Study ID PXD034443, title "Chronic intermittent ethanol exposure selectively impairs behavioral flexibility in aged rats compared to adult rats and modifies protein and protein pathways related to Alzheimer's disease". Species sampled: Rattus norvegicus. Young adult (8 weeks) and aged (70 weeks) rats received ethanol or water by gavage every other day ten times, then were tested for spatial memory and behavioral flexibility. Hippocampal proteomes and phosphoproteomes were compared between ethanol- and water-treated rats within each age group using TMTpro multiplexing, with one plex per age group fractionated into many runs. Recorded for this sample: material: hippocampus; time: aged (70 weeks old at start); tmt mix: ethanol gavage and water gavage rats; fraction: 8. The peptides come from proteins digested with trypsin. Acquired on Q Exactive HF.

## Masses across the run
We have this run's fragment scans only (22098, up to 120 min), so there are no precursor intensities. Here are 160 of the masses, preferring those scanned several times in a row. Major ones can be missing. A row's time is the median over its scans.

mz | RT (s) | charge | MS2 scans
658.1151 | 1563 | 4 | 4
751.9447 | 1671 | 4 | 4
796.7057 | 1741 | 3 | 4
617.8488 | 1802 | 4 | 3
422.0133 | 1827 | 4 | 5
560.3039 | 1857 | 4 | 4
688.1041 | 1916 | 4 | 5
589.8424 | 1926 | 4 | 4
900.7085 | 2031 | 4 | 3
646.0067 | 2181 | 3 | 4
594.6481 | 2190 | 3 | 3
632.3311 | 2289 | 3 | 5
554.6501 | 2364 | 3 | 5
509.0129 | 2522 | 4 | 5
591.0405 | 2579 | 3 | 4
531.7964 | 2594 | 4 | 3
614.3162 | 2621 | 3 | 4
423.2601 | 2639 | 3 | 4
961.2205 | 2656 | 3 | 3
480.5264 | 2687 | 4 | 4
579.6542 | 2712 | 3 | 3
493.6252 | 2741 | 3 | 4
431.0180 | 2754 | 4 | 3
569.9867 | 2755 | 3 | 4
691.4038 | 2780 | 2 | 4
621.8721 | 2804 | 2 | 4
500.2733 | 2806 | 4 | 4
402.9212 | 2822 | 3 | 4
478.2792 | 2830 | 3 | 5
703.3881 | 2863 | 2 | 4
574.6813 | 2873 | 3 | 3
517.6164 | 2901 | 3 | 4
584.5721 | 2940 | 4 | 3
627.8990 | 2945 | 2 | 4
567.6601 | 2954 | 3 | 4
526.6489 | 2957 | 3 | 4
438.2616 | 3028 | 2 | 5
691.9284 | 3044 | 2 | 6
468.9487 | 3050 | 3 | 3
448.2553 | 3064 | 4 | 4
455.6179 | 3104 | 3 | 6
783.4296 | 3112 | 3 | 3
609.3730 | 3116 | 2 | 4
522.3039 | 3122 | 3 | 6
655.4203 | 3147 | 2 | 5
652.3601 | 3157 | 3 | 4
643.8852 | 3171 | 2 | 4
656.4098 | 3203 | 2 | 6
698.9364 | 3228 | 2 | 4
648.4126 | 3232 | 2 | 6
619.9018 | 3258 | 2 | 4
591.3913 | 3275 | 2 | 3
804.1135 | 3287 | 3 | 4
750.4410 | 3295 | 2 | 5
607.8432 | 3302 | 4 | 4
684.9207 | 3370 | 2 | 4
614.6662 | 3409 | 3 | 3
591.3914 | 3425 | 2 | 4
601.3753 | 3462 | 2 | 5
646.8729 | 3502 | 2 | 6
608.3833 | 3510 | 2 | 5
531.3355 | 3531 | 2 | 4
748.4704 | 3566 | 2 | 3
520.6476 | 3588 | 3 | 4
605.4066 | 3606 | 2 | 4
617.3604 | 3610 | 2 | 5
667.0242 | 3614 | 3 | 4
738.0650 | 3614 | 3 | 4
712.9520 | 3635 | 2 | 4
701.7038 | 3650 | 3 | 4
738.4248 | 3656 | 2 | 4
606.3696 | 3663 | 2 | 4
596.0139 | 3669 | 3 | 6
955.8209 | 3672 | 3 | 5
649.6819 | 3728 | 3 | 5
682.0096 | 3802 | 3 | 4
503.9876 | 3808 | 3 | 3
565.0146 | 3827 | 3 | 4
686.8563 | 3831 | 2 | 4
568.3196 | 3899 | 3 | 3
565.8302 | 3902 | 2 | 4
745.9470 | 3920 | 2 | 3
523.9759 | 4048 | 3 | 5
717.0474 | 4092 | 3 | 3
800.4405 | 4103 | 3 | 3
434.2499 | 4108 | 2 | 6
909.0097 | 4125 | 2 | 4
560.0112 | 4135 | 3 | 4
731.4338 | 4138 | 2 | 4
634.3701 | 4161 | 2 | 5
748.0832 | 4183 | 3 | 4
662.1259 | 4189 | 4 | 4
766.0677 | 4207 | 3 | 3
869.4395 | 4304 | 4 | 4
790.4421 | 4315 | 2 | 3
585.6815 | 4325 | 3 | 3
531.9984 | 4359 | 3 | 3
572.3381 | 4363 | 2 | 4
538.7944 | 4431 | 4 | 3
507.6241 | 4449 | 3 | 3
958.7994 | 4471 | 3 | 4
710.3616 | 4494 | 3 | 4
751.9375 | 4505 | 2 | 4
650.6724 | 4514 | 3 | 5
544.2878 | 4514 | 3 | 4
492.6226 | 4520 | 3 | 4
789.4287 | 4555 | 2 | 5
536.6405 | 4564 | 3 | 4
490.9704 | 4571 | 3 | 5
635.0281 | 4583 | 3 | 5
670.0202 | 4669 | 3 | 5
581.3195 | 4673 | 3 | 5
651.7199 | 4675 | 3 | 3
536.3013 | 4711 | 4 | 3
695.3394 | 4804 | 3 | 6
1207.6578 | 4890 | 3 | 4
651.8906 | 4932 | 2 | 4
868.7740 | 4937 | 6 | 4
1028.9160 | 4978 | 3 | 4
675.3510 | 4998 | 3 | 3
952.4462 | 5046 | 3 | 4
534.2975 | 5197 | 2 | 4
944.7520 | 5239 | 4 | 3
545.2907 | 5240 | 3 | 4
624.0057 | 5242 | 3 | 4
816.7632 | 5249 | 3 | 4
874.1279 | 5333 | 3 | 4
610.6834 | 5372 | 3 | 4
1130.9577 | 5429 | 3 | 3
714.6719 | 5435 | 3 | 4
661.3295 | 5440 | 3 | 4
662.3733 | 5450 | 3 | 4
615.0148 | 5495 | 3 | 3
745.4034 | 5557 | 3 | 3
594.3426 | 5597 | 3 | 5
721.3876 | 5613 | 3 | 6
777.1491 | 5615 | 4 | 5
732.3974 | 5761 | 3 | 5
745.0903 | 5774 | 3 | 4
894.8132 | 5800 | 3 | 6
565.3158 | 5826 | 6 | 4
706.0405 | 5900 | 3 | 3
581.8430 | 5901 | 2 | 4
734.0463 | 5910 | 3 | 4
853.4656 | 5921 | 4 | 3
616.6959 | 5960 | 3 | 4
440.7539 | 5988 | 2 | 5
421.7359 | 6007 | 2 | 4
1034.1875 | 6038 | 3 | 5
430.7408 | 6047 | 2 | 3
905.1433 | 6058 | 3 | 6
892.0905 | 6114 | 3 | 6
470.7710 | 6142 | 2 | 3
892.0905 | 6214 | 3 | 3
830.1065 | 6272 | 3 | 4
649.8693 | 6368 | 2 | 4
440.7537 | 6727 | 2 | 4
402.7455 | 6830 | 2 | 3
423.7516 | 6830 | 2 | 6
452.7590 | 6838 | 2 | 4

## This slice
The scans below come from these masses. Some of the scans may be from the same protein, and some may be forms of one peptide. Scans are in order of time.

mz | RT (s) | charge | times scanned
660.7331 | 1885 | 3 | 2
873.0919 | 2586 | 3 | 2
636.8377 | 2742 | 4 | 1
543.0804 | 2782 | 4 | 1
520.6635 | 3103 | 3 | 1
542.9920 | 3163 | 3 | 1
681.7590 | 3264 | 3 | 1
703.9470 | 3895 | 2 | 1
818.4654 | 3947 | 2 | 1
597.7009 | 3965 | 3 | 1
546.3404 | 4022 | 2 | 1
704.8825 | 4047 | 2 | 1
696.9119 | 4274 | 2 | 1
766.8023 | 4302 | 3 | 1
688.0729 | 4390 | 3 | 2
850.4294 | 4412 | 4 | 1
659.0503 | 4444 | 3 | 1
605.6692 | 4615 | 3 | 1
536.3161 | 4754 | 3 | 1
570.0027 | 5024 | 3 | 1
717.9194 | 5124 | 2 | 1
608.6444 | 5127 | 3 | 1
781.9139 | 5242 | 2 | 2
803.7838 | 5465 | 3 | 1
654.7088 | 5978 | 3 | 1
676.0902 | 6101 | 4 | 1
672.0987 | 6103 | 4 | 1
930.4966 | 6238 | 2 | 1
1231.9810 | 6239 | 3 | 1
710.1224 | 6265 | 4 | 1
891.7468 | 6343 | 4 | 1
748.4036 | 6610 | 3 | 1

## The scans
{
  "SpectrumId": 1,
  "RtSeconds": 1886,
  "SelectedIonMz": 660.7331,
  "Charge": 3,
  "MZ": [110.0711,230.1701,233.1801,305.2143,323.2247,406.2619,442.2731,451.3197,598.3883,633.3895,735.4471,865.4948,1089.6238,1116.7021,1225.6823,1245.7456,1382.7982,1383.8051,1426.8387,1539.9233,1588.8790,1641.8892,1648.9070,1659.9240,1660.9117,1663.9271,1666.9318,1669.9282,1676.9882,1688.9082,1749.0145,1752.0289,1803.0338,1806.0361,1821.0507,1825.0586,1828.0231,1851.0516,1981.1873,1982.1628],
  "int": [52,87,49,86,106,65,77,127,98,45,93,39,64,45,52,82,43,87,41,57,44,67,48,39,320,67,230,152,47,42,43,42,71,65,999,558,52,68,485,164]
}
Proposed peptide: [+304.2071]-HLK[+304.2071]EEHFK[+304.2071]
Certainty: good
From: 3-oxoacyl-[acyl-carrier-protein] reductase (Cbr4, Q7TS56)
Assignments:
110.0711 → imm. H
305.2143 → cleaved tag
442.2731 → b1
451.3197 → y1
598.3883 → y2
735.4471 → y3
1116.7021 → b4
1245.7456 → b5
1382.7982 → b6

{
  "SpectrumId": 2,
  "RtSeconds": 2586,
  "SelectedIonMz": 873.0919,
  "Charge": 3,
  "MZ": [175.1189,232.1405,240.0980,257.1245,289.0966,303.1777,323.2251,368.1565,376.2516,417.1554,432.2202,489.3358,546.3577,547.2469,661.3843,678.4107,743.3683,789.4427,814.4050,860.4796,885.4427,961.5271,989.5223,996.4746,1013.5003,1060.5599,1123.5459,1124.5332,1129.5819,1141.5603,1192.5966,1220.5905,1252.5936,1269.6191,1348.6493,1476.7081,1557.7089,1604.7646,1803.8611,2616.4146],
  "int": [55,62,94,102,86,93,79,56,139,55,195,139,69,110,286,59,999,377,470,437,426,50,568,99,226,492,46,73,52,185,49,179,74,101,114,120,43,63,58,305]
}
Proposed peptide: [+304.2071]-ALGDQAEAC[+57.0215]QQQQAAPVDEAGR
Certainty: firm
From: Spectrin alpha chain, erythrocytic 1 (Spta1, D4A678)
Assignments:
175.1189 → y1
232.1405 → y2
257.1245 → int(QQ)
289.0966 → int(C[+57.0215]Q)
303.1777 → y3
376.2516 → b1
417.1554 → int(C[+57.0215]QQ)
432.2202 → y4
489.3358 → b2
546.3577 → b3
547.2469 → y5
661.3843 → b4
743.3683 → y7
789.4427 → b5
814.4050 → y8
860.4796 → b6
885.4427 → y9
961.5271 → a7
989.5223 → b7
996.4746 → y10-NH3
1013.5003 → y10
1060.5599 → b8
1123.5459 → y11-H2O
1124.5332 → y11-NH3
1141.5603 → y11
1192.5966 → a9
1220.5905 → b9
1252.5936 → y12-NH3
1269.6191 → y12
1348.6493 → b10
1476.7081 → b11
1557.7089 → y14
1604.7646 → b12
1803.8611 → b14

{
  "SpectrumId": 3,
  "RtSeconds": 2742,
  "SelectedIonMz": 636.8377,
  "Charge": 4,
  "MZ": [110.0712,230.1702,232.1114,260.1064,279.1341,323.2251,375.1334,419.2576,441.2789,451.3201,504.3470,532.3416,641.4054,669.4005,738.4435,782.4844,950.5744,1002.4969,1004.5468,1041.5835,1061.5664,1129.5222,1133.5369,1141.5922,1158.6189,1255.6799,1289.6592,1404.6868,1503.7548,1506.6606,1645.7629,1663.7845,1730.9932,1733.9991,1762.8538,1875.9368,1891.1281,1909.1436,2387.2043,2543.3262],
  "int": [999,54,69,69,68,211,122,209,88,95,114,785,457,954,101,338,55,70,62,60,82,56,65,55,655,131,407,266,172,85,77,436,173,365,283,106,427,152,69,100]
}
Proposed peptide: unassigned

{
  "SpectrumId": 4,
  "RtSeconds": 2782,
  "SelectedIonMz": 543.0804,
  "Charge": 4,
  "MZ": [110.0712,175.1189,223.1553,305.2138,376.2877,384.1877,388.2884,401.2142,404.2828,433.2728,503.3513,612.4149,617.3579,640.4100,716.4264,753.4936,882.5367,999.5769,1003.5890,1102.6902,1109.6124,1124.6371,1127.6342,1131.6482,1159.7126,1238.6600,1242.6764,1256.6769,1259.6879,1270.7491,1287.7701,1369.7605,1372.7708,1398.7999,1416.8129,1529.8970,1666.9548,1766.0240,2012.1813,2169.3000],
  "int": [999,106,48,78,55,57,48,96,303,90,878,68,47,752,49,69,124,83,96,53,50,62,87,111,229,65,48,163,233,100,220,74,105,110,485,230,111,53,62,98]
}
Proposed peptide: [+304.2071]-VVHIEQGGLVK[+304.2071]PER
Certainty: firm
From: Heat shock transcription factor 1 (Hsf1, A0A8I5Y5J6)
Assignments:
110.0712 → imm. H
175.1189 → y1
305.2138 → cleaved tag
376.2877 → a1
384.1877 → y3-NH3
401.2142 → y3
404.2828 → b1
503.3513 → b2
612.4149 → a3
640.4100 → b3
753.4936 → b4
882.5367 → b5
1102.6902 → y7
1124.6371 → b8
1159.7126 → y8
1270.7491 → y9-NH3
1287.7701 → y9
1398.7999 → y10-H2O
1416.8129 → y10
1529.8970 → y11
1666.9548 → y12
1766.0240 → y13
2169.3000 → precursor

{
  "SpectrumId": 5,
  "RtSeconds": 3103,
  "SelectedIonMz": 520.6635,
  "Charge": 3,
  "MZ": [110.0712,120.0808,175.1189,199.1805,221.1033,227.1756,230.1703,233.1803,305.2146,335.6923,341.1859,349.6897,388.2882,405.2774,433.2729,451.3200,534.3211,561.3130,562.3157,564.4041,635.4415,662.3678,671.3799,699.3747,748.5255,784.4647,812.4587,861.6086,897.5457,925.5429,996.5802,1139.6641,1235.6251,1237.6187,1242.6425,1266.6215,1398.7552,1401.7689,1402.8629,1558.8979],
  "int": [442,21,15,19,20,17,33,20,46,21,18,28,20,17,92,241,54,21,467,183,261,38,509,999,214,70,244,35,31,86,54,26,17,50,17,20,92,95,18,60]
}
Proposed peptide: [+304.2071]-QEHLLALK[+304.2071]
Certainty: firm
From: Trafficking protein particle complex subunit 13 (Trappc13, Q5M887)
Assignments:
110.0712 → imm. H
199.1805 → int(LL-CO)
227.1756 → int(LL)
305.2146 → cleaved tag
341.1859 → b3-H2O^2
405.2774 → a1
433.2729 → b1
451.3200 → y1
534.3211 → a2
562.3157 → b2
564.4041 → y2
635.4415 → y3
671.3799 → a3
699.3747 → b3
748.5255 → y4
784.4647 → a4
812.4587 → b4
861.6086 → y5
897.5457 → a5
925.5429 → b5
996.5802 → b6

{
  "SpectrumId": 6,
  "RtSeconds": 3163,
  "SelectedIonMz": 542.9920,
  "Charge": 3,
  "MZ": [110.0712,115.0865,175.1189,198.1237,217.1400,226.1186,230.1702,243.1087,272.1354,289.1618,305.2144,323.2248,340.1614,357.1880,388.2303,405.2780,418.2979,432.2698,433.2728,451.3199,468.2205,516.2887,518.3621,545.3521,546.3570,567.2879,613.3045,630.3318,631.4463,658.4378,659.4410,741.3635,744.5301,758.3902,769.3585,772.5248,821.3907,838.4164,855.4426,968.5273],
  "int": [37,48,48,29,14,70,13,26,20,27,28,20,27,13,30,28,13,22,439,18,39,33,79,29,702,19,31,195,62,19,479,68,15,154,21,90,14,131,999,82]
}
Proposed peptide: [+304.2071]-QIIIPQNQVNR
Certainty: firm
From: Rab GDP dissociation inhibitor alpha (Gdi1, P50398) (or a close relative)
Assignments:
175.1189 → y1
198.1237 → int(PQ-CO)
226.1186 → int(PQ)
243.1087 → int(QN)
272.1354 → y2-NH3
289.1618 → y2
305.2144 → cleaved tag
340.1614 → int(PQN)
388.2303 → y3
405.2780 → a1
433.2728 → b1
468.2205 → int(PQNQ)
516.2887 → y4
518.3621 → a2
546.3570 → b2
567.2879 → int(PQNQV)
613.3045 → y5-NH3
630.3318 → y5
631.4463 → a3
659.4410 → b3
741.3635 → y6-NH3
744.5301 → a4
758.3902 → y6
772.5248 → b4
838.4164 → y7-NH3
855.4426 → y7
968.5273 → y8

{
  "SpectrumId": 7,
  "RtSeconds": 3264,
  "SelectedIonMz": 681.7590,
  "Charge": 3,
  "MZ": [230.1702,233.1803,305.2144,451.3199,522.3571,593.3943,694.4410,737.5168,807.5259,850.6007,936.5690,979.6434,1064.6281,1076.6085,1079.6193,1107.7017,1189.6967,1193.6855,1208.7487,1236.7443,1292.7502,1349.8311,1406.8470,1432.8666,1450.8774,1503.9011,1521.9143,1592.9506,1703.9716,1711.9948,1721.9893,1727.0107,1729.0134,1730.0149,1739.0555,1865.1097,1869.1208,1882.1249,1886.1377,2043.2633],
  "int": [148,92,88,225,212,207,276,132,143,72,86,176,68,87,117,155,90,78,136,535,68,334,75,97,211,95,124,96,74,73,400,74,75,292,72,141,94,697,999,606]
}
Proposed peptide: [+304.2071]-K[+304.2071]IEQELTAAK[+304.2071]
Certainty: firm
From: Charged multivesicular body protein 4B (Chmp4b, A0A8I5ZP83)
Assignments:
305.2144 → cleaved tag
451.3199 → y1
522.3571 → y2
593.3943 → y3
694.4410 → y4
737.5168 → b1
807.5259 → y5
850.6007 → b2
936.5690 → y6
979.6434 → b3
1064.6281 → y7
1107.7017 → b4
1208.7487 → a5
1236.7443 → b5
1349.8311 → b6
1432.8666 → b7-H2O
1450.8774 → b7
1503.9011 → b8-H2O
1521.9143 → b8
1592.9506 → b9
2043.2633 → precursor

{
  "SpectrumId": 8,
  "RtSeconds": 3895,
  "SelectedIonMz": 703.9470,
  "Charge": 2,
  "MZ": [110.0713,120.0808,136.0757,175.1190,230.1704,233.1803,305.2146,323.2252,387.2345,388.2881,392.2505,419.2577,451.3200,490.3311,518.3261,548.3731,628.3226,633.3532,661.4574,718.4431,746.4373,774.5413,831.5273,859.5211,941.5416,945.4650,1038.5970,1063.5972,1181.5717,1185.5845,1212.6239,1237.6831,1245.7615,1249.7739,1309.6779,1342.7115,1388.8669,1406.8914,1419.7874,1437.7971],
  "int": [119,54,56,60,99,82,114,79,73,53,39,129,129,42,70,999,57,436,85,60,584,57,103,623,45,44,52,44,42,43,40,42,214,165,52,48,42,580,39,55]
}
Proposed peptide: [+304.2071]-NVDLIPK[+304.2071]
Certainty: firm
From: Rab GDP dissociation inhibitor alpha (Gdi1, P50398) (or a close relative)
Assignments:
305.2146 → cleaved tag
419.2577 → b1
451.3200 → y1
490.3311 → a2
518.3261 → b2
548.3731 → y2
633.3532 → b3
661.4574 → y3
718.4431 → a4
746.4373 → b4
774.5413 → y4
831.5273 → a5
859.5211 → b5
1406.8914 → precursor

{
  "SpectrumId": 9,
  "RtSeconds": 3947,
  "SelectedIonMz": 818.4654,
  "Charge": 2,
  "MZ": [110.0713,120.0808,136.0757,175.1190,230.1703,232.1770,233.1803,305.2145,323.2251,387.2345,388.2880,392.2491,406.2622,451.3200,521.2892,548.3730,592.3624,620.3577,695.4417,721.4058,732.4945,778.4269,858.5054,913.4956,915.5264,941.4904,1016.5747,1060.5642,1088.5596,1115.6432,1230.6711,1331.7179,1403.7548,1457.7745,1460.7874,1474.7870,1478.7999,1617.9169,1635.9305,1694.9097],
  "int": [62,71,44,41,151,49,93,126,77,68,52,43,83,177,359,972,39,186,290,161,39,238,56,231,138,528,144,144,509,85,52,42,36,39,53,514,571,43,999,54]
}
Proposed peptide: [+304.2071]-TDVTGYFPK[+304.2071]
Certainty: firm
From: Lysosomal alpha-glucosidase (Gaa, Q6P7A9)
Assignments:
120.0808 → imm. F
136.0757 → imm. Y
305.2145 → cleaved tag
406.2622 → b1
451.3200 → y1
521.2892 → b2
548.3730 → y2
592.3624 → a3
620.3577 → b3
695.4417 → y3
721.4058 → b4
778.4269 → b5
858.5054 → y4
913.4956 → a6
915.5264 → y5
941.4904 → b6
1016.5747 → y6
1060.5642 → a7
1088.5596 → b7
1115.6432 → y7
1230.6711 → y8
1635.9305 → precursor

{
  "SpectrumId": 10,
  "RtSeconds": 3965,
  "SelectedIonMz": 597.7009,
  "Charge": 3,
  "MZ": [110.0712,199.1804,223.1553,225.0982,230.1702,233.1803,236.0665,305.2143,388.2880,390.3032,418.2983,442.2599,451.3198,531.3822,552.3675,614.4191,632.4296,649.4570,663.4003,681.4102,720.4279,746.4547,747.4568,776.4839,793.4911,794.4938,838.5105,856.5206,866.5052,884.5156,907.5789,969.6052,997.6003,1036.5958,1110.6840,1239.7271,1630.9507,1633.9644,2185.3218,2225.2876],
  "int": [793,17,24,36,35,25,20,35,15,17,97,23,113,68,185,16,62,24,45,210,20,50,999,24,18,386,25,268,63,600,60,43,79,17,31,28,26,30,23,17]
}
Proposed peptide: [+304.2071]-ILTDHILETK[+304.2071]
Certainty: firm
From: Cytoplasmic FMR1-interacting protein (Cyfip2, D3ZX82)
Assignments:
110.0712 → imm. H
305.2143 → cleaved tag
390.3032 → a1
418.2983 → b1
451.3198 → y1
531.3822 → b2
552.3675 → y2
614.4191 → b3-H2O
632.4296 → b3
663.4003 → y3-H2O
681.4102 → y3
747.4568 → b4
776.4839 → y4-H2O
794.4938 → y4
856.5206 → a5
866.5052 → b5-H2O
884.5156 → b5
907.5789 → y5
969.6052 → a6
997.6003 → b6
1110.6840 → b7
1239.7271 → b8

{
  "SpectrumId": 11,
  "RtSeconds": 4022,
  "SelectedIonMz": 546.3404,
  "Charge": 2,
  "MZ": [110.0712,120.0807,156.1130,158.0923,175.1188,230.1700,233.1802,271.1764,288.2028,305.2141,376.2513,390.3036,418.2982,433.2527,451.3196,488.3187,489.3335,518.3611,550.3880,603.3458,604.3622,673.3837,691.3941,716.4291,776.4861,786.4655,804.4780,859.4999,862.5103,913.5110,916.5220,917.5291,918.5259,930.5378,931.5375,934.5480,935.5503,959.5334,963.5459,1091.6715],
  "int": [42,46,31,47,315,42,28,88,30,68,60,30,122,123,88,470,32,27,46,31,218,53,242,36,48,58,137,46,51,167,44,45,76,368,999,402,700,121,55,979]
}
Proposed peptide: [+304.2071]-ALDSILR
Certainty: tentative
Could also be: [+304.2071]-ALDSIIR, tentative
From: FRY like transcription coactivator (Fryl, D3ZQY4)
Assignments (top candidate):
158.0923 → y1-NH3
175.1188 → y1
271.1764 → y2-NH3
288.2028 → y2
305.2141 → cleaved tag
376.2513 → b1
488.3187 → y4
489.3335 → b2
603.3458 → y5
604.3622 → b3
673.3837 → b4-H2O
691.3941 → b4
716.4291 → y6
776.4861 → a5
786.4655 → b5-H2O
804.4780 → b5
1091.6715 → precursor

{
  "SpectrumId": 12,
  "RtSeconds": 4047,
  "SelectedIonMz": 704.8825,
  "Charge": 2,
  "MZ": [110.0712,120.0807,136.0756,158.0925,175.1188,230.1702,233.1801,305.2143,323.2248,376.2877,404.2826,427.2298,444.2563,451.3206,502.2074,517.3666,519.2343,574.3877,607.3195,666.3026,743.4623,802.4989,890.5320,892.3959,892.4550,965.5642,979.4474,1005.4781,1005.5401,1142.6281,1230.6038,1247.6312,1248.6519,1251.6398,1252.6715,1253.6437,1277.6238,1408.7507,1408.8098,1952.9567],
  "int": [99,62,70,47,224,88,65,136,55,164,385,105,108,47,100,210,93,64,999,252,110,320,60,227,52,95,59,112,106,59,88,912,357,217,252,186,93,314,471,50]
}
Proposed peptide: [+304.2071]-VLPEFPSC[+57.0215]R
Certainty: firm
From: Leucine rich repeat containing 40 (Lrrc40, A0A8I6GL58)
Assignments:
120.0807 → imm. F
158.0925 → y1-NH3
175.1188 → y1
305.2143 → cleaved tag
376.2877 → a1
404.2826 → b1
502.2074 → y4-NH3
517.3666 → b2
519.2343 → y4
666.3026 → y5
743.4623 → b4
890.5320 → b5
892.3959 → y7
1005.4781 → y8
1408.7507 → precursor
Likely co-fragmented peptide: [+304.2071]-VLGIDYPATR, 2+, precursor 704.91. Ions: y4 444.2563, b3 574.3877, y5 607.3195, b5 802.4989, y8 892.4550, b6 965.5642, y9 1005.5401

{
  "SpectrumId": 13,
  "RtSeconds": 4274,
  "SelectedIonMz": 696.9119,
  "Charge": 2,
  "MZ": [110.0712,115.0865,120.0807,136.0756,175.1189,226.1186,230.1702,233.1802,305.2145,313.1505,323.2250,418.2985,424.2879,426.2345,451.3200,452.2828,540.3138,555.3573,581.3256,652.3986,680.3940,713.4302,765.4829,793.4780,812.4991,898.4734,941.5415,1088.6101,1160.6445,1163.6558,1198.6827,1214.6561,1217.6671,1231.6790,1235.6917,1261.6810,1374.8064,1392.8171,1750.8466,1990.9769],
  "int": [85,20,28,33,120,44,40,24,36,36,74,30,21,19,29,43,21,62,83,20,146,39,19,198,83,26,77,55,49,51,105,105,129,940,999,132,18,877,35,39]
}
Proposed peptide: [+304.2071]-FEVIPQSIR
Certainty: firm
From: Transmembrane 9 superfamily member 4 (Tm9sf4, Q4KLL4)
Assignments:
120.0807 → imm. F
175.1189 → y1
305.2145 → cleaved tag
424.2879 → a1
452.2828 → b1
581.3256 → b2
652.3986 → a3
680.3940 → b3
713.4302 → y6
765.4829 → a4
793.4780 → b4
812.4991 → y7
941.5415 → y8
1392.8171 → precursor

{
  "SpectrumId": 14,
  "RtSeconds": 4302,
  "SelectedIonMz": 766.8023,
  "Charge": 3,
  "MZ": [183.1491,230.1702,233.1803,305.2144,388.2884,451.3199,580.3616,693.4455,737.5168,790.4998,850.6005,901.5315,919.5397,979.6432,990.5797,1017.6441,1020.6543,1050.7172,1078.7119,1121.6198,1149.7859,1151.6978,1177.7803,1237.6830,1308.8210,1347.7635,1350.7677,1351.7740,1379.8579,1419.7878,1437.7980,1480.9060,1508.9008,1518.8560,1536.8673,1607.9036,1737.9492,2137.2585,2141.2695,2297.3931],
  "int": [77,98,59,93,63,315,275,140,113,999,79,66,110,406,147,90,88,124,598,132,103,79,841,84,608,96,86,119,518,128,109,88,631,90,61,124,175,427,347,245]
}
Proposed peptide: [+304.2071]-K[+304.2071]IEVVMAEPLEK[+304.2071]
Certainty: firm
From: FRY like transcription coactivator (Fryl, D3ZQY4)
Assignments:
305.2144 → cleaved tag
451.3199 → y1
580.3616 → y2
693.4455 → y3
737.5168 → b1
790.4998 → y4
850.6005 → b2
901.5315 → y5-H2O
919.5397 → y5
979.6432 → b3
990.5797 → y6
1050.7172 → a4
1078.7119 → b4
1121.6198 → y7
1149.7859 → a5
1177.7803 → b5
1308.8210 → b6
1379.8579 → b7
1480.9060 → a8
1508.9008 → b8

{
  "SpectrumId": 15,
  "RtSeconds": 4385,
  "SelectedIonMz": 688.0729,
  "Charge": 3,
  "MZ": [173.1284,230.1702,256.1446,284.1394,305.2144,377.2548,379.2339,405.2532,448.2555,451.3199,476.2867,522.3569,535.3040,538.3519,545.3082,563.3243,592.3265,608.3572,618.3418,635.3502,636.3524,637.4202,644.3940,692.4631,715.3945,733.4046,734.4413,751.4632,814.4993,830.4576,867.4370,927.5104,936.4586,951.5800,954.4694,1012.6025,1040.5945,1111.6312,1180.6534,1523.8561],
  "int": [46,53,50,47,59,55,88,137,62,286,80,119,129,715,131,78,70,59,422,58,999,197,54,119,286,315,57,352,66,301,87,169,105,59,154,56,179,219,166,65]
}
Proposed peptide: [+304.2071]-TETPPPLASLNVSK[+304.2071]
Certainty: firm
From: Protein LSM12 homolog (Lsm12, A6HJG9)
Assignments:
305.2144 → cleaved tag
379.2339 → int(PPLA)
451.3199 → y1
476.2867 → int(PPPLA)
535.3040 → b2
538.3519 → y2
608.3572 → a3
618.3418 → b3-H2O
636.3524 → b3
637.4202 → y3
715.3945 → b4-H2O
733.4046 → b4
734.4413 → y4-NH3
751.4632 → y4
830.4576 → b5
927.5104 → b6
951.5800 → y6
1012.6025 → a7
1040.5945 → b7
1111.6312 → b8
1180.6534 → b9-H2O

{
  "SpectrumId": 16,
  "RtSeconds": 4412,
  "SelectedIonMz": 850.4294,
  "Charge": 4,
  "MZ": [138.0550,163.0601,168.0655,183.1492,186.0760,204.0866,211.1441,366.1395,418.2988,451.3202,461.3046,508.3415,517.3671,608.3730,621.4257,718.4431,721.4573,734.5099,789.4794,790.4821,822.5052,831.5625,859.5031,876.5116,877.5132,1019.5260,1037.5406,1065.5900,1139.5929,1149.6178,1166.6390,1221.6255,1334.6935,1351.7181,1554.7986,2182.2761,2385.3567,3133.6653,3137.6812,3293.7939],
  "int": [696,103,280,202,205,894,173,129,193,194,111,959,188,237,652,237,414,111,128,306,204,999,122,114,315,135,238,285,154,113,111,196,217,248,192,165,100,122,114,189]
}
Proposed peptide: [+304.2071]-GVFITN[+1216.4229]ETGQPLIGK[+304.2071]
Certainty: good
From: Lysosomal alpha-glucosidase (Gaa, Q6P7A9)
Assignments:
138.0550 → HexNAc fragment oxonium
168.0655 → HexNAc-2H2O oxonium
183.1492 → int(PL-CO)
186.0760 → HexNAc-H2O oxonium
204.0866 → HexNAc oxonium
211.1441 → int(PL)
366.1395 → HexHexNAc oxonium
451.3202 → y1
461.3046 → b2
508.3415 → y2
608.3730 → b3
621.4257 → y3
721.4573 → b4
734.5099 → y4
822.5052 → b5
831.5625 → y5
1065.5900 → b7
1149.6178 → b8-NH3
1166.6390 → b8
1334.6935 → b10-NH3
1351.7181 → b10
2182.2761 → Y0
2385.3567 → Y1

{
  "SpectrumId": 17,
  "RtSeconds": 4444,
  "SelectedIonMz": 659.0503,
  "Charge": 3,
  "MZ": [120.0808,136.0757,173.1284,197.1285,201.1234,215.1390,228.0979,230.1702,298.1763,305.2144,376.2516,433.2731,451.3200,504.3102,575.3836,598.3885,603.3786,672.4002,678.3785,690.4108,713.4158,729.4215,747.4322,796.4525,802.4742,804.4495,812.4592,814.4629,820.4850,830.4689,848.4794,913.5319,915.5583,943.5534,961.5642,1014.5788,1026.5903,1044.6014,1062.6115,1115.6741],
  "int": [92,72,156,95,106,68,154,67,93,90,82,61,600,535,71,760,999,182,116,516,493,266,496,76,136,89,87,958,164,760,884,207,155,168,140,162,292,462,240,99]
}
Proposed peptide: [+304.2071]-AGAVSGTLTVTDFK[+304.2071]
Certainty: firm
From: phosphatidylinositol-3,5-bisphosphate 3-phosphatase (Mtmr1, A0A8I5Y1D5)
Assignments:
120.0808 → imm. F
173.1284 → int(TV-CO)
197.1285 → int(TL-H2O)
201.1234 → int(TV)
215.1390 → int(TL)
305.2144 → cleaved tag
376.2516 → b1
433.2731 → b2
451.3200 → y1
504.3102 → b3
575.3836 → a4
598.3885 → y2
603.3786 → b4
672.4002 → b5-H2O
678.3785 → y10-NH3^2
690.4108 → b5
713.4158 → y3
729.4215 → b6-H2O
747.4322 → b6
796.4525 → y4-H2O
814.4629 → y4
820.4850 → a7
830.4689 → b7-H2O
848.4794 → b7
913.5319 → y5
943.5534 → b8-H2O
961.5642 → b8
1014.5788 → y6
1044.6014 → b9-H2O
1062.6115 → b9

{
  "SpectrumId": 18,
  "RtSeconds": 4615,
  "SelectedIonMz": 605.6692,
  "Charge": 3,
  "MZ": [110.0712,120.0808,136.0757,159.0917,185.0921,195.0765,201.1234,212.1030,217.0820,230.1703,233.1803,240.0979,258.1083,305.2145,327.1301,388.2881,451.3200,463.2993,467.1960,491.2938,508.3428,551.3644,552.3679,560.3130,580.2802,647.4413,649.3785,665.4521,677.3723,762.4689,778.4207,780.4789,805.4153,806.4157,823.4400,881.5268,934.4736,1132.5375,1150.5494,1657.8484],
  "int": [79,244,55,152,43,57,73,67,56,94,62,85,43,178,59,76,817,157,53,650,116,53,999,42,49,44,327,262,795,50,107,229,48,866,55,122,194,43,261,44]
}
Proposed peptide: [+304.2071]-WWEQTDLTK[+304.2071]
Certainty: firm
From: Leucine rich repeat containing 40 (Lrrc40, A0A8I6GL58)
Assignments:
159.0917 → imm. W
217.0820 → int(TD)
240.0979 → int(EQ-H2O)
258.1083 → int(EQ)
305.2145 → cleaved tag
451.3200 → y1
463.2993 → a1
491.2938 → b1
552.3679 → y2
647.4413 → y3-H2O
649.3785 → a2
665.4521 → y3
677.3723 → b2
762.4689 → y4-H2O
778.4207 → a3
780.4789 → y4
806.4157 → b3
881.5268 → y5
934.4736 → b4
1132.5375 → b6-H2O
1150.5494 → b6

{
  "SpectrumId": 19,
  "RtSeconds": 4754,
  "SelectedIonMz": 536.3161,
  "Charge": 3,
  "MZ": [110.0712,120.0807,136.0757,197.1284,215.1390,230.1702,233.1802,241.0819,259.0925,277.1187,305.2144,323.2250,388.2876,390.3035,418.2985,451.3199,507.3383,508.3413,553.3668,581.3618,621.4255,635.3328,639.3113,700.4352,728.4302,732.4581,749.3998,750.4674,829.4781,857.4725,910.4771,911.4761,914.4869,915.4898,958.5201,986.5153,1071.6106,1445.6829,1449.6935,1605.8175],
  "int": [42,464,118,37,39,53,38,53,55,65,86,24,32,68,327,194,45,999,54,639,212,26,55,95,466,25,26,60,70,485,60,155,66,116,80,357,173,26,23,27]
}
Proposed peptide: [+304.2071]-LYFEELGK[+304.2071]
Certainty: firm
From: Polypeptide N-acetylgalactosaminyltransferase (Galnt2, D3ZFD2)
Assignments:
120.0807 → imm. F
136.0757 → imm. Y
241.0819 → int(EE-H2O)
259.0925 → int(EE)
277.1187 → int(FE)
305.2144 → cleaved tag
390.3035 → a1
418.2985 → b1
451.3199 → y1
508.3413 → y2
553.3668 → a2
581.3618 → b2
621.4255 → y3
700.4352 → a3
728.4302 → b3
732.4581 → y4-H2O
750.4674 → y4
829.4781 → a4
857.4725 → b4
958.5201 → a5
986.5153 → b5

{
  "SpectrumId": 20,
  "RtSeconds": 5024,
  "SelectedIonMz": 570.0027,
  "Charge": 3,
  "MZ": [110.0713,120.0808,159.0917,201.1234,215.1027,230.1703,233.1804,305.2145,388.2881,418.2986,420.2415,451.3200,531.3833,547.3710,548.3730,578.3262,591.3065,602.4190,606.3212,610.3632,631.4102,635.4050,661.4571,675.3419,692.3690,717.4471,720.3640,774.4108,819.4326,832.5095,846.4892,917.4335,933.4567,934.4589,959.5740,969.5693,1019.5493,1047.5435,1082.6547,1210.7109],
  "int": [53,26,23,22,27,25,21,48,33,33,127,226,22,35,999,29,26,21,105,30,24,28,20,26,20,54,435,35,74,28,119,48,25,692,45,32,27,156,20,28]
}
Relative to scan 8, this peptide measures about 301.11 Da heavier. Shared peaks include scan 8's y1, y2 and y3. Shifted by that mass: that scan's b1 to 720.3640 (b3 here), b2 to 819.4326 (b4 here), b3 to 934.4589 (b5 here), b4 to 1047.5435 (b6 here).
Proposed peptide: [+304.2071]-DWNVDLIPK[+304.2071]
Certainty: firm
From: Rab GDP dissociation inhibitor alpha (Gdi1, P50398) (or a close relative)
Assignments:
159.0917 → imm. W
215.1027 → int(VD)
305.2145 → cleaved tag
420.2415 → b1
451.3200 → y1
548.3730 → y2
578.3262 → a2
606.3212 → b2
661.4571 → y3
692.3690 → a3
720.3640 → b3
819.4326 → b4
917.4335 → b5-NH3
934.4589 → b5
1019.5493 → a6
1047.5435 → b6
Likely co-fragmented peptide: [+304.2071]-LLADELISPK[+304.2071], 3+, precursor 569.69. Ions: b2 531.3833, b3 602.4190, y3 635.4050, b4 717.4471, b5 846.4892, b6 959.5740

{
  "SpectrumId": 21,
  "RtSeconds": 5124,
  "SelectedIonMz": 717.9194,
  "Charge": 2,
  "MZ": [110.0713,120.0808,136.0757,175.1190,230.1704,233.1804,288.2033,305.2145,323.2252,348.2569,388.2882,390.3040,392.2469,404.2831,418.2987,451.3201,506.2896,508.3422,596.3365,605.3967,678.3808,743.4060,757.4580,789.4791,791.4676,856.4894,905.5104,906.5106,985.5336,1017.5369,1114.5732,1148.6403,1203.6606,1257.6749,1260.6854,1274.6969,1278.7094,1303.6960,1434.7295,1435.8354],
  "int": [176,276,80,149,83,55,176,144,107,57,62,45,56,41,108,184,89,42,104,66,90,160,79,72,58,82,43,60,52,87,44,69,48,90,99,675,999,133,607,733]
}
Proposed peptide: [+304.2071]-LMELNLEIR
Certainty: good
From: FRY like transcription coactivator (Fryl, D3ZQY4)
Assignments:
175.1190 → y1
288.2033 → y2
305.2145 → cleaved tag
390.3040 → a1
418.2987 → b1
678.3808 → b3
757.4580 → y6
791.4676 → b4
905.5104 → b5
1017.5369 → y8

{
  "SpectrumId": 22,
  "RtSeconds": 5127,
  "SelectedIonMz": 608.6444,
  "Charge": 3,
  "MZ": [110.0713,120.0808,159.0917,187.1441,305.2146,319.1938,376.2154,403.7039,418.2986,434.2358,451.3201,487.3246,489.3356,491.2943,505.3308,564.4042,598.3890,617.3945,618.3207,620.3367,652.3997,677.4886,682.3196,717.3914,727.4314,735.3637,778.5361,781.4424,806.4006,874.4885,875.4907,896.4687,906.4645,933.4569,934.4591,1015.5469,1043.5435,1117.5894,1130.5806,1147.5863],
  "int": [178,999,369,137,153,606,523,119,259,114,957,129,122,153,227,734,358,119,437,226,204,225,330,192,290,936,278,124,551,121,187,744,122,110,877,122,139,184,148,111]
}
Proposed peptide: [+304.2071]-LSFEDFVTM[+15.9949]TASR
Certainty: firm
From: Peflin (Pef1, Q641Z8)
Assignments:
120.0808 → imm. F
305.2146 → cleaved tag
418.2986 → b1
434.2358 → y4
487.3246 → b2-H2O
505.3308 → b2
618.3207 → y6-CH4SO
652.3997 → b3
682.3196 → y6
717.3914 → y7-CH4SO
781.4424 → b4
896.4687 → b5
1015.5469 → a6
1043.5435 → b6
Likely co-fragmented peptide: [+304.2071]-WEDAQITLLK[+304.2071], 3+, precursor 609.03. Ions: y1 451.3201, y2 564.4042, b2 620.3367, y3 677.4886, b3 735.3637, y4 778.5361, b4 806.4006, b5 934.4591

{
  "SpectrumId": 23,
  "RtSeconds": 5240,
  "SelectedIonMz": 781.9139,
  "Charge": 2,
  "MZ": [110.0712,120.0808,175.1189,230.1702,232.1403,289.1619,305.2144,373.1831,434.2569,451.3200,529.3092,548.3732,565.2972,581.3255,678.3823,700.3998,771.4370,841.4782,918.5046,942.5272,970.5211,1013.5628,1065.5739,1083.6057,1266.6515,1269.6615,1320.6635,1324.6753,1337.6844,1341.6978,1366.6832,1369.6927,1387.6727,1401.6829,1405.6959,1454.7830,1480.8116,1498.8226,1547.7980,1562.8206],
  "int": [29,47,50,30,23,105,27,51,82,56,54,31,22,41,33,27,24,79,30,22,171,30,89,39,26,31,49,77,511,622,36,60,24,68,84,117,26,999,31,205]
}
Proposed peptide: [+304.2071]-EFFLELTM[+15.9949]GR
Certainty: firm
From: Cytoplasmic FMR1-interacting protein (Cyfip2, D3ZX82)
Assignments:
120.0808 → imm. F
175.1189 → y1
232.1403 → y2
305.2144 → cleaved tag
434.2569 → b1
529.3092 → y5-CH4SO
581.3255 → b2
700.3998 → a3
771.4370 → y7-CH4SO
841.4782 → b4
918.5046 → y8-CH4SO
942.5272 → a5
970.5211 → b5
1065.5739 → y9-CH4SO
1083.6057 → b6
1562.8206 → precursor

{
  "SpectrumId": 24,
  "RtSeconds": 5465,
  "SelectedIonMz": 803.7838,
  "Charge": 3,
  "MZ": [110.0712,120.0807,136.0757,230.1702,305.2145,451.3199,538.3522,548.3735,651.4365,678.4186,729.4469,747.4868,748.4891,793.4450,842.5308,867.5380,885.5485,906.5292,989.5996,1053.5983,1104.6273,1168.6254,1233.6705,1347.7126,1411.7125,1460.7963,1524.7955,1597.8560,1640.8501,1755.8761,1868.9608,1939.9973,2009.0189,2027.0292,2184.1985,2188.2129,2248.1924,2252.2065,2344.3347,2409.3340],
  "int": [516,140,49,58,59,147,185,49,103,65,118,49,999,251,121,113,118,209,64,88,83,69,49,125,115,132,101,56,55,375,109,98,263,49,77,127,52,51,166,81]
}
Proposed peptide: [+304.2071]-M[+15.9949]LLDIFDENLHPLSK[+304.2071]
Certainty: firm
From: Similar to 5730405I09Rik protein (Predicted), isoform CRA_b (RGD1565969_predicted, A6KPN3)
Assignments:
110.0712 → imm. H
120.0807 → imm. F
305.2145 → cleaved tag
451.3199 → y1
538.3522 → y2
651.4365 → y3
678.4186 → b3
729.4469 → b4-CH4SO
748.4891 → y4
793.4450 → b4
842.5308 → b5-CH4SO
867.5380 → y5-H2O
885.5485 → y5
906.5292 → b5
989.5996 → b6-CH4SO
1053.5983 → b6
1104.6273 → b7-CH4SO
1168.6254 → b7
1233.6705 → b8-CH4SO
1347.7126 → b9-CH4SO
1411.7125 → b9
1460.7963 → b10-CH4SO
1524.7955 → b10
1597.8560 → b11-CH4SO
2409.3340 → precursor

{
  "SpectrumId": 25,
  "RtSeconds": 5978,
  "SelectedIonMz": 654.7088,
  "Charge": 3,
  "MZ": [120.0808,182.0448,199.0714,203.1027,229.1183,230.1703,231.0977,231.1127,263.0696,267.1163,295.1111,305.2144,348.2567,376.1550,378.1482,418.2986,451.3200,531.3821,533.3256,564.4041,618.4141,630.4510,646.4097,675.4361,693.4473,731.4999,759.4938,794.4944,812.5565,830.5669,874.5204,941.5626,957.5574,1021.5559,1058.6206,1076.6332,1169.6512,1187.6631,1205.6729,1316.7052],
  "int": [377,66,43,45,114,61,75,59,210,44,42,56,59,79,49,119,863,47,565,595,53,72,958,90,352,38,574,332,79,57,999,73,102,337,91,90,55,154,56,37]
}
Proposed peptide: [+304.2071]-LDILDM[+15.9949]FTEIK[+304.2071]
Certainty: firm
From: Adenylosuccinate synthetase isozyme 2 (Adss2, A6JGD7)
Assignments:
120.0808 → imm. F
203.1027 → int(TE-CO)
229.1183 → int(DI)
231.0977 → int(TE)
263.0696 → int(DM[+15.9949])
267.1163 → int(M[+15.9949]F-CO)
295.1111 → int(M[+15.9949]F)
305.2144 → cleaved tag
376.1550 → int(LDM[+15.9949])
418.2986 → b1
451.3200 → y1
533.3256 → b2
564.4041 → y2
618.4141 → a3
646.4097 → b3
675.4361 → y3-H2O
693.4473 → y3
731.4999 → a4
759.4938 → b4
794.4944 → y4
874.5204 → b5
941.5626 → y5
957.5574 → b6-CH4SO
1021.5559 → b6
1205.6729 → b8-CH4SO
1316.7052 → y8

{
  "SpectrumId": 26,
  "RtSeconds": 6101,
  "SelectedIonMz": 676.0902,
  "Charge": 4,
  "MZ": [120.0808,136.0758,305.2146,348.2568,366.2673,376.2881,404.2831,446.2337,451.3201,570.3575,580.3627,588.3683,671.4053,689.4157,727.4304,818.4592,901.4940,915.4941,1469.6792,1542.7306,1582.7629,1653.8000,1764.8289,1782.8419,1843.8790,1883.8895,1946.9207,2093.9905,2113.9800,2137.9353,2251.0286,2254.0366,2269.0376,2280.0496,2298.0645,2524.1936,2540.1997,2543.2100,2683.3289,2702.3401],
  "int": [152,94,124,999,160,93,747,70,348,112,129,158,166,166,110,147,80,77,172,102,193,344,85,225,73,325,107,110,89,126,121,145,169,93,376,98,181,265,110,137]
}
Proposed peptide: unidentified

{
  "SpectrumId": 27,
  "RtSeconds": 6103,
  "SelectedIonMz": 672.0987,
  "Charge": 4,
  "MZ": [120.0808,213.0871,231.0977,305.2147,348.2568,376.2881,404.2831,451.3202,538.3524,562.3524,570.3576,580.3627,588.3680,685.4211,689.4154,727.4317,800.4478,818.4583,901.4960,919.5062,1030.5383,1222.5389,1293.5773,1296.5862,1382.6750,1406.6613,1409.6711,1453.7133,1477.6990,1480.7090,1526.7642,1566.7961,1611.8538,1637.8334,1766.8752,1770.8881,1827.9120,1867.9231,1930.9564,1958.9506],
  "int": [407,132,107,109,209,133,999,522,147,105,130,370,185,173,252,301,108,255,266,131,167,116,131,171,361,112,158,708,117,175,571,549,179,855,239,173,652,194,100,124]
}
Proposed peptide: unassigned

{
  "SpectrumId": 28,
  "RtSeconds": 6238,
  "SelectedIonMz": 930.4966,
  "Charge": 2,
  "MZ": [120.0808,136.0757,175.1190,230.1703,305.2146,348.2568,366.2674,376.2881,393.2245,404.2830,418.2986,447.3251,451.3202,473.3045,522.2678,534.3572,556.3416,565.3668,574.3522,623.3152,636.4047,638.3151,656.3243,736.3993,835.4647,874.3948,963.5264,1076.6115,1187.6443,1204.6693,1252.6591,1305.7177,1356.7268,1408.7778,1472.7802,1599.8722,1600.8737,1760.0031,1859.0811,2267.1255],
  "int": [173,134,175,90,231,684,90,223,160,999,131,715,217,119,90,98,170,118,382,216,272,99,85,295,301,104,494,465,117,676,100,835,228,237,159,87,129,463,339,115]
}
Proposed peptide: [+304.2071]-VC[+47.9847]TQLQVLTEAFR
Certainty: good
From: Peflin (Pef1, Q641Z8)
Assignments:
120.0808 → imm. F
175.1190 → y1
305.2146 → cleaved tag
376.2881 → a1
393.2245 → y3
404.2830 → b1
522.2678 → y4
623.3152 → y5
638.3151 → b3-H2O
656.3243 → b3
736.3993 → y6
835.4647 → y7
963.5264 → y8
1076.6115 → y9
1187.6443 → y10-NH3
1204.6693 → y10
1305.7177 → y11

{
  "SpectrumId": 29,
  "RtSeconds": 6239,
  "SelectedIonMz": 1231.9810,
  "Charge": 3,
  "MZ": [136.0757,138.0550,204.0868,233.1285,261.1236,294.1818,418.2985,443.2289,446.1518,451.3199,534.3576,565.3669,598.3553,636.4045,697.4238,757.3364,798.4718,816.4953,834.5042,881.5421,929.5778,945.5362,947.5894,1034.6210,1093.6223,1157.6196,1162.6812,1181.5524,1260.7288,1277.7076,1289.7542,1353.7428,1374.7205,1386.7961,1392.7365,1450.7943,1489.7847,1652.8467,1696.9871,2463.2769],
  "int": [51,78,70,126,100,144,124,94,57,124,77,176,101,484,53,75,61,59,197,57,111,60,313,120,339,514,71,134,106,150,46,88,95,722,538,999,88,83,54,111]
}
Proposed peptide: [+304.2071]-LFAPTLSQDDPYLSIYDPPVPDFTVM[+15.9949]K[+304.2071]
Certainty: firm
From: Mannose-6-phosphate isomerase (Mpi, Q68FX1)
Assignments:
136.0757 → imm. Y
233.1285 → int(PY-CO)
261.1236 → int(PY)
294.1818 → int(PPV)
418.2985 → b1
446.1518 → int(SQDD)
451.3199 → y1
534.3576 → y2-CH4SO
565.3669 → b2
598.3553 → y2
636.4045 → b3
697.4238 → y3
798.4718 → y4
816.4953 → b5-H2O
834.5042 → b5
881.5421 → y5-CH4SO
929.5778 → b6-H2O
945.5362 → y5
947.5894 → b6
1034.6210 → b7
1093.6223 → y7-CH4SO
1157.6196 → y7
1162.6812 → b8
1277.7076 → b9
1353.7428 → y9
1374.7205 → b10-H2O
1386.7961 → y10-CH4SO
1392.7365 → b10
1450.7943 → y10
1489.7847 → b11
1652.8467 → b12

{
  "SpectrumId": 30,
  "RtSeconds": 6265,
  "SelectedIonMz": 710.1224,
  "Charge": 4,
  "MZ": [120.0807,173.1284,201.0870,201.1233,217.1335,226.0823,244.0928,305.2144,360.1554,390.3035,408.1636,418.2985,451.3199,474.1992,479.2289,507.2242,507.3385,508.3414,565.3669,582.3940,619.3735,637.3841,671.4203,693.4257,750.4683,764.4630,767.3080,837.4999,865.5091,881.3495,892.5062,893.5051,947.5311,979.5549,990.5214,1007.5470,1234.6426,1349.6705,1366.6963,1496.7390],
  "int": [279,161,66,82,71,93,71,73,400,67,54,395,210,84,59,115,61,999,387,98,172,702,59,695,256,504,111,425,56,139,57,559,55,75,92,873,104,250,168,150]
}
Proposed peptide: [+304.2071]-IFQAENPFDFMENISLEGK[+304.2071]
Certainty: firm
From: ribonucleoside-diphosphate reductase (Rrm2b, D4ADQ1)
Assignments:
120.0807 → imm. F
173.1284 → int(IS-CO)
201.0870 → int(AE)
201.1233 → int(IS)
226.0823 → int(EN-H2O)
244.0928 → int(EN)
305.2144 → cleaved tag
360.1554 → int(PFD)
390.3035 → a1
418.2985 → b1
451.3199 → y1
474.1992 → int(NPFD)
507.2242 → int(PFDF)
508.3414 → y2
565.3669 → b2
619.3735 → y3-H2O
637.3841 → y3
693.4257 → b3
750.4683 → y4
764.4630 → b4
767.3080 → int(PFDFME)
837.4999 → y5
865.5091 → a5
893.5051 → b5
979.5549 → a6
990.5214 → b6-NH3
1007.5470 → b6
1234.6426 → b8-NH3
1349.6705 → b9-NH3
1366.6963 → b9
1496.7390 → b10-NH3

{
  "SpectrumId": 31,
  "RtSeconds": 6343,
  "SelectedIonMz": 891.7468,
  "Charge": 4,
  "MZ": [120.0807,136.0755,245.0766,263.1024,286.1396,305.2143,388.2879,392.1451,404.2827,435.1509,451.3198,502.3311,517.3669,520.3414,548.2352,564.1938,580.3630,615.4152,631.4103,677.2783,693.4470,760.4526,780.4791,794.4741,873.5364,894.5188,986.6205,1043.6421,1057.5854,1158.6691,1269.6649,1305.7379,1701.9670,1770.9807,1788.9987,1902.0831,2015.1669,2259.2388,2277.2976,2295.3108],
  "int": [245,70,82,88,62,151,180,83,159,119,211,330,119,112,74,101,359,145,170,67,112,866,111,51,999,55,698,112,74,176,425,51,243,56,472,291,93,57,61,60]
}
Proposed peptide: [+304.2071]-VLNELIGDFDELLSK[+304.2071]PDYNSIEK[+304.2071]
Certainty: firm
From: Adenylate cyclase type 9 (Adcy9, M0R5U4)
Assignments:
120.0807 → imm. F
136.0755 → imm. Y
245.0766 → int(DE)
263.1024 → int(DF)
286.1396 → int(IGD)
305.2143 → cleaved tag
392.1451 → int(FDE)
404.2827 → b1
435.1509 → int(GDFD)
451.3198 → y1
502.3311 → int(SK[+304.2071]-H2O)
517.3669 → b2
520.3414 → int(SK[+304.2071])
580.3630 → y2
631.4103 → b3
693.4470 → y3
760.4526 → b4
780.4791 → y4
873.5364 → b5
894.5188 → y5
986.6205 → b6
1043.6421 → b7
1057.5854 → y6
1158.6691 → b8
1269.6649 → y8
1305.7379 → b9
1701.9670 → y9
1770.9807 → y10-H2O
1788.9987 → y10
1902.0831 → y11
2015.1669 → y12
2259.2388 → y14
2277.2976 → b15-H2O
2295.3108 → b15

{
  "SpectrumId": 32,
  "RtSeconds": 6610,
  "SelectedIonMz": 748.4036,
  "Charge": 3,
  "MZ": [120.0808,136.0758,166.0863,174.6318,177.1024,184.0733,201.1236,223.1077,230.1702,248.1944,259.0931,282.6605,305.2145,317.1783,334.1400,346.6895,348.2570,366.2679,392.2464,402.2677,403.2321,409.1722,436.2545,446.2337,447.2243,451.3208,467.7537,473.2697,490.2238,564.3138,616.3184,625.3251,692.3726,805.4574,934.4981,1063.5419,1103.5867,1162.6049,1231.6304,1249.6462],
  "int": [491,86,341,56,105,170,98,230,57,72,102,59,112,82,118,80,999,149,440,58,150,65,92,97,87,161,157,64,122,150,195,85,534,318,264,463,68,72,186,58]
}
Proposed peptide: [+304.2071]-MQQIEEVSILFADIVGF
Certainty: firm
From: Adenylate cyclase type 9 (Adcy9, M0R5U4)
Assignments:
120.0808 → imm. F
166.0863 → y1
201.1236 → int(SI)
223.1077 → y2
259.0931 → int(EE)
305.2145 → cleaved tag
334.1400 → int(FAD)
436.2545 → b1
447.2243 → int(LFAD)
564.3138 → b2
692.3726 → b3
805.4574 → b4
934.4981 → b5
1063.5419 → b6
1162.6049 → b7
1231.6304 → b8-H2O
1249.6462 → b8

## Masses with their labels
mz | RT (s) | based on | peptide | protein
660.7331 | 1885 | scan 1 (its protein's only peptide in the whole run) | [+304.2071]-HLK[+304.2071]EEHFK[+304.2071] | Cbr4 (rests on one peptide)
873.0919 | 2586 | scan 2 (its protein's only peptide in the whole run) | [+304.2071]-ALGDQAEAC[+57.0215]QQQQAAPVDEAGR | Spta1 (rests on one peptide)
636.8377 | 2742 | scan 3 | not assigned | -
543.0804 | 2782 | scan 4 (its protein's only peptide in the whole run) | [+304.2071]-VVHIEQGGLVK[+304.2071]PER | Hsf1 (rests on one peptide)
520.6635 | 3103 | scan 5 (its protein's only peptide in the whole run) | [+304.2071]-QEHLLALK[+304.2071] | Trappc13 (rests on one peptide)
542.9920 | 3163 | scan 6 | [+304.2071]-QIIIPQNQVNR | Gdi1 (or a close relative)
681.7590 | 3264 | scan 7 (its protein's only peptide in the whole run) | [+304.2071]-K[+304.2071]IEQELTAAK[+304.2071] | Chmp4b (rests on one peptide)
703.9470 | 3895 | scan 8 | [+304.2071]-NVDLIPK[+304.2071] | Gdi1 (or a close relative)
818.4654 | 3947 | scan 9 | [+304.2071]-TDVTGYFPK[+304.2071] | Gaa
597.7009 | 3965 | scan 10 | [+304.2071]-ILTDHILETK[+304.2071] | Cyfip2
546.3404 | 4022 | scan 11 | [+304.2071]-ALDSILR (I or L uncertain) | Fryl
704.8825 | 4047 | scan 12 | [+304.2071]-VLPEFPSC[+57.0215]R | Lrrc40
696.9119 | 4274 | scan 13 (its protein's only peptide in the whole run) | [+304.2071]-FEVIPQSIR | Tm9sf4 (rests on one peptide)
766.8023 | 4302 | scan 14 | [+304.2071]-K[+304.2071]IEVVMAEPLEK[+304.2071] | Fryl
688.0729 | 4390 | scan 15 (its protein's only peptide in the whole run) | [+304.2071]-TETPPPLASLNVSK[+304.2071] | Lsm12 (rests on one peptide)
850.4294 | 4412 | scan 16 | [+304.2071]-GVFITN[+1216.4229]ETGQPLIGK[+304.2071] | Gaa
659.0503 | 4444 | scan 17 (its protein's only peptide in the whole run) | [+304.2071]-AGAVSGTLTVTDFK[+304.2071] | Mtmr1 (rests on one peptide)
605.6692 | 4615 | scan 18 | [+304.2071]-WWEQTDLTK[+304.2071] | Lrrc40
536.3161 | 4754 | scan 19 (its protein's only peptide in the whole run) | [+304.2071]-LYFEELGK[+304.2071] | Galnt2 (rests on one peptide)
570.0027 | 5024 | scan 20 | [+304.2071]-DWNVDLIPK[+304.2071] | Gdi1 (or a close relative)
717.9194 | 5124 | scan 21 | [+304.2071]-LMELNLEIR | Fryl
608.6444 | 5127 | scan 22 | [+304.2071]-LSFEDFVTM[+15.9949]TASR | Pef1
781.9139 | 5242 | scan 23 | [+304.2071]-EFFLELTM[+15.9949]GR | Cyfip2
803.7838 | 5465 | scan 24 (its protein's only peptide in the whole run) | [+304.2071]-M[+15.9949]LLDIFDENLHPLSK[+304.2071] | Similar to 5730405I09Rik protein (Predicted), isoform CRA_b (A6KPN3) (rests on one peptide)
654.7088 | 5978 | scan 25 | [+304.2071]-LDILDM[+15.9949]FTEIK[+304.2071] | Adss2
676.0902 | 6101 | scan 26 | not assigned | -
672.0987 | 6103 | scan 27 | not assigned | -
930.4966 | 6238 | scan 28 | [+304.2071]-VC[+47.9847]TQLQVLTEAFR | Pef1
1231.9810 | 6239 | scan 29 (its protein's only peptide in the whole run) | [+304.2071]-LFAPTLSQDDPYLSIYDPPVPDFTVM[+15.9949]K[+304.2071] | Mpi (rests on one peptide)
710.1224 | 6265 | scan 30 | [+304.2071]-IFQAENPFDFMENISLEGK[+304.2071] | Rrm2b
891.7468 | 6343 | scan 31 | [+304.2071]-VLNELIGDFDELLSK[+304.2071]PDYNSIEK[+304.2071] | Adcy9
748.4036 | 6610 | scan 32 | [+304.2071]-MQQIEEVSILFADIVGF | Adcy9

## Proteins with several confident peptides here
- Scans 6, 8 and 20: 3 peptides of Rab GDP dissociation inhibitor alpha (Gdi1, P50398). These scans cover residues 71-79 and 318-328 of its 447 residues. Each could also come from a close relative.
- Scans 9 and 16: 2 peptides of Lysosomal alpha-glucosidase (Gaa, Q6P7A9). These scans cover residues 465-479 and 761-769 of its 953 residues.
- Scans 10 and 23: 2 peptides of Cytoplasmic FMR1-interacting protein (Cyfip2, D3ZX82). These scans cover residues 648-657 and 670-679 of its 1277 residues.
- Scans 11, 14 and 21: 3 peptides of FRY like transcription coactivator (Fryl, D3ZQY4). These scans cover residues 129-140, 627-633 and 3084-3092 of its 3118 residues.
- Scans 12 and 18: 2 peptides of Leucine rich repeat containing 40 (Lrrc40, A0A8I6GL58). These scans cover residues 78-86 and 257-265 of its 602 residues.
- Scans 22 and 28: 2 peptides of Peflin (Pef1, Q641Z8). These scans cover residues 245-257 and 269-281 of its 283 residues.
- Scans 31 and 32: 2 peptides of Adenylate cyclase type 9 (Adcy9, M0R5U4). These scans cover residues 387-403 and 1104-1126 of its 1373 residues.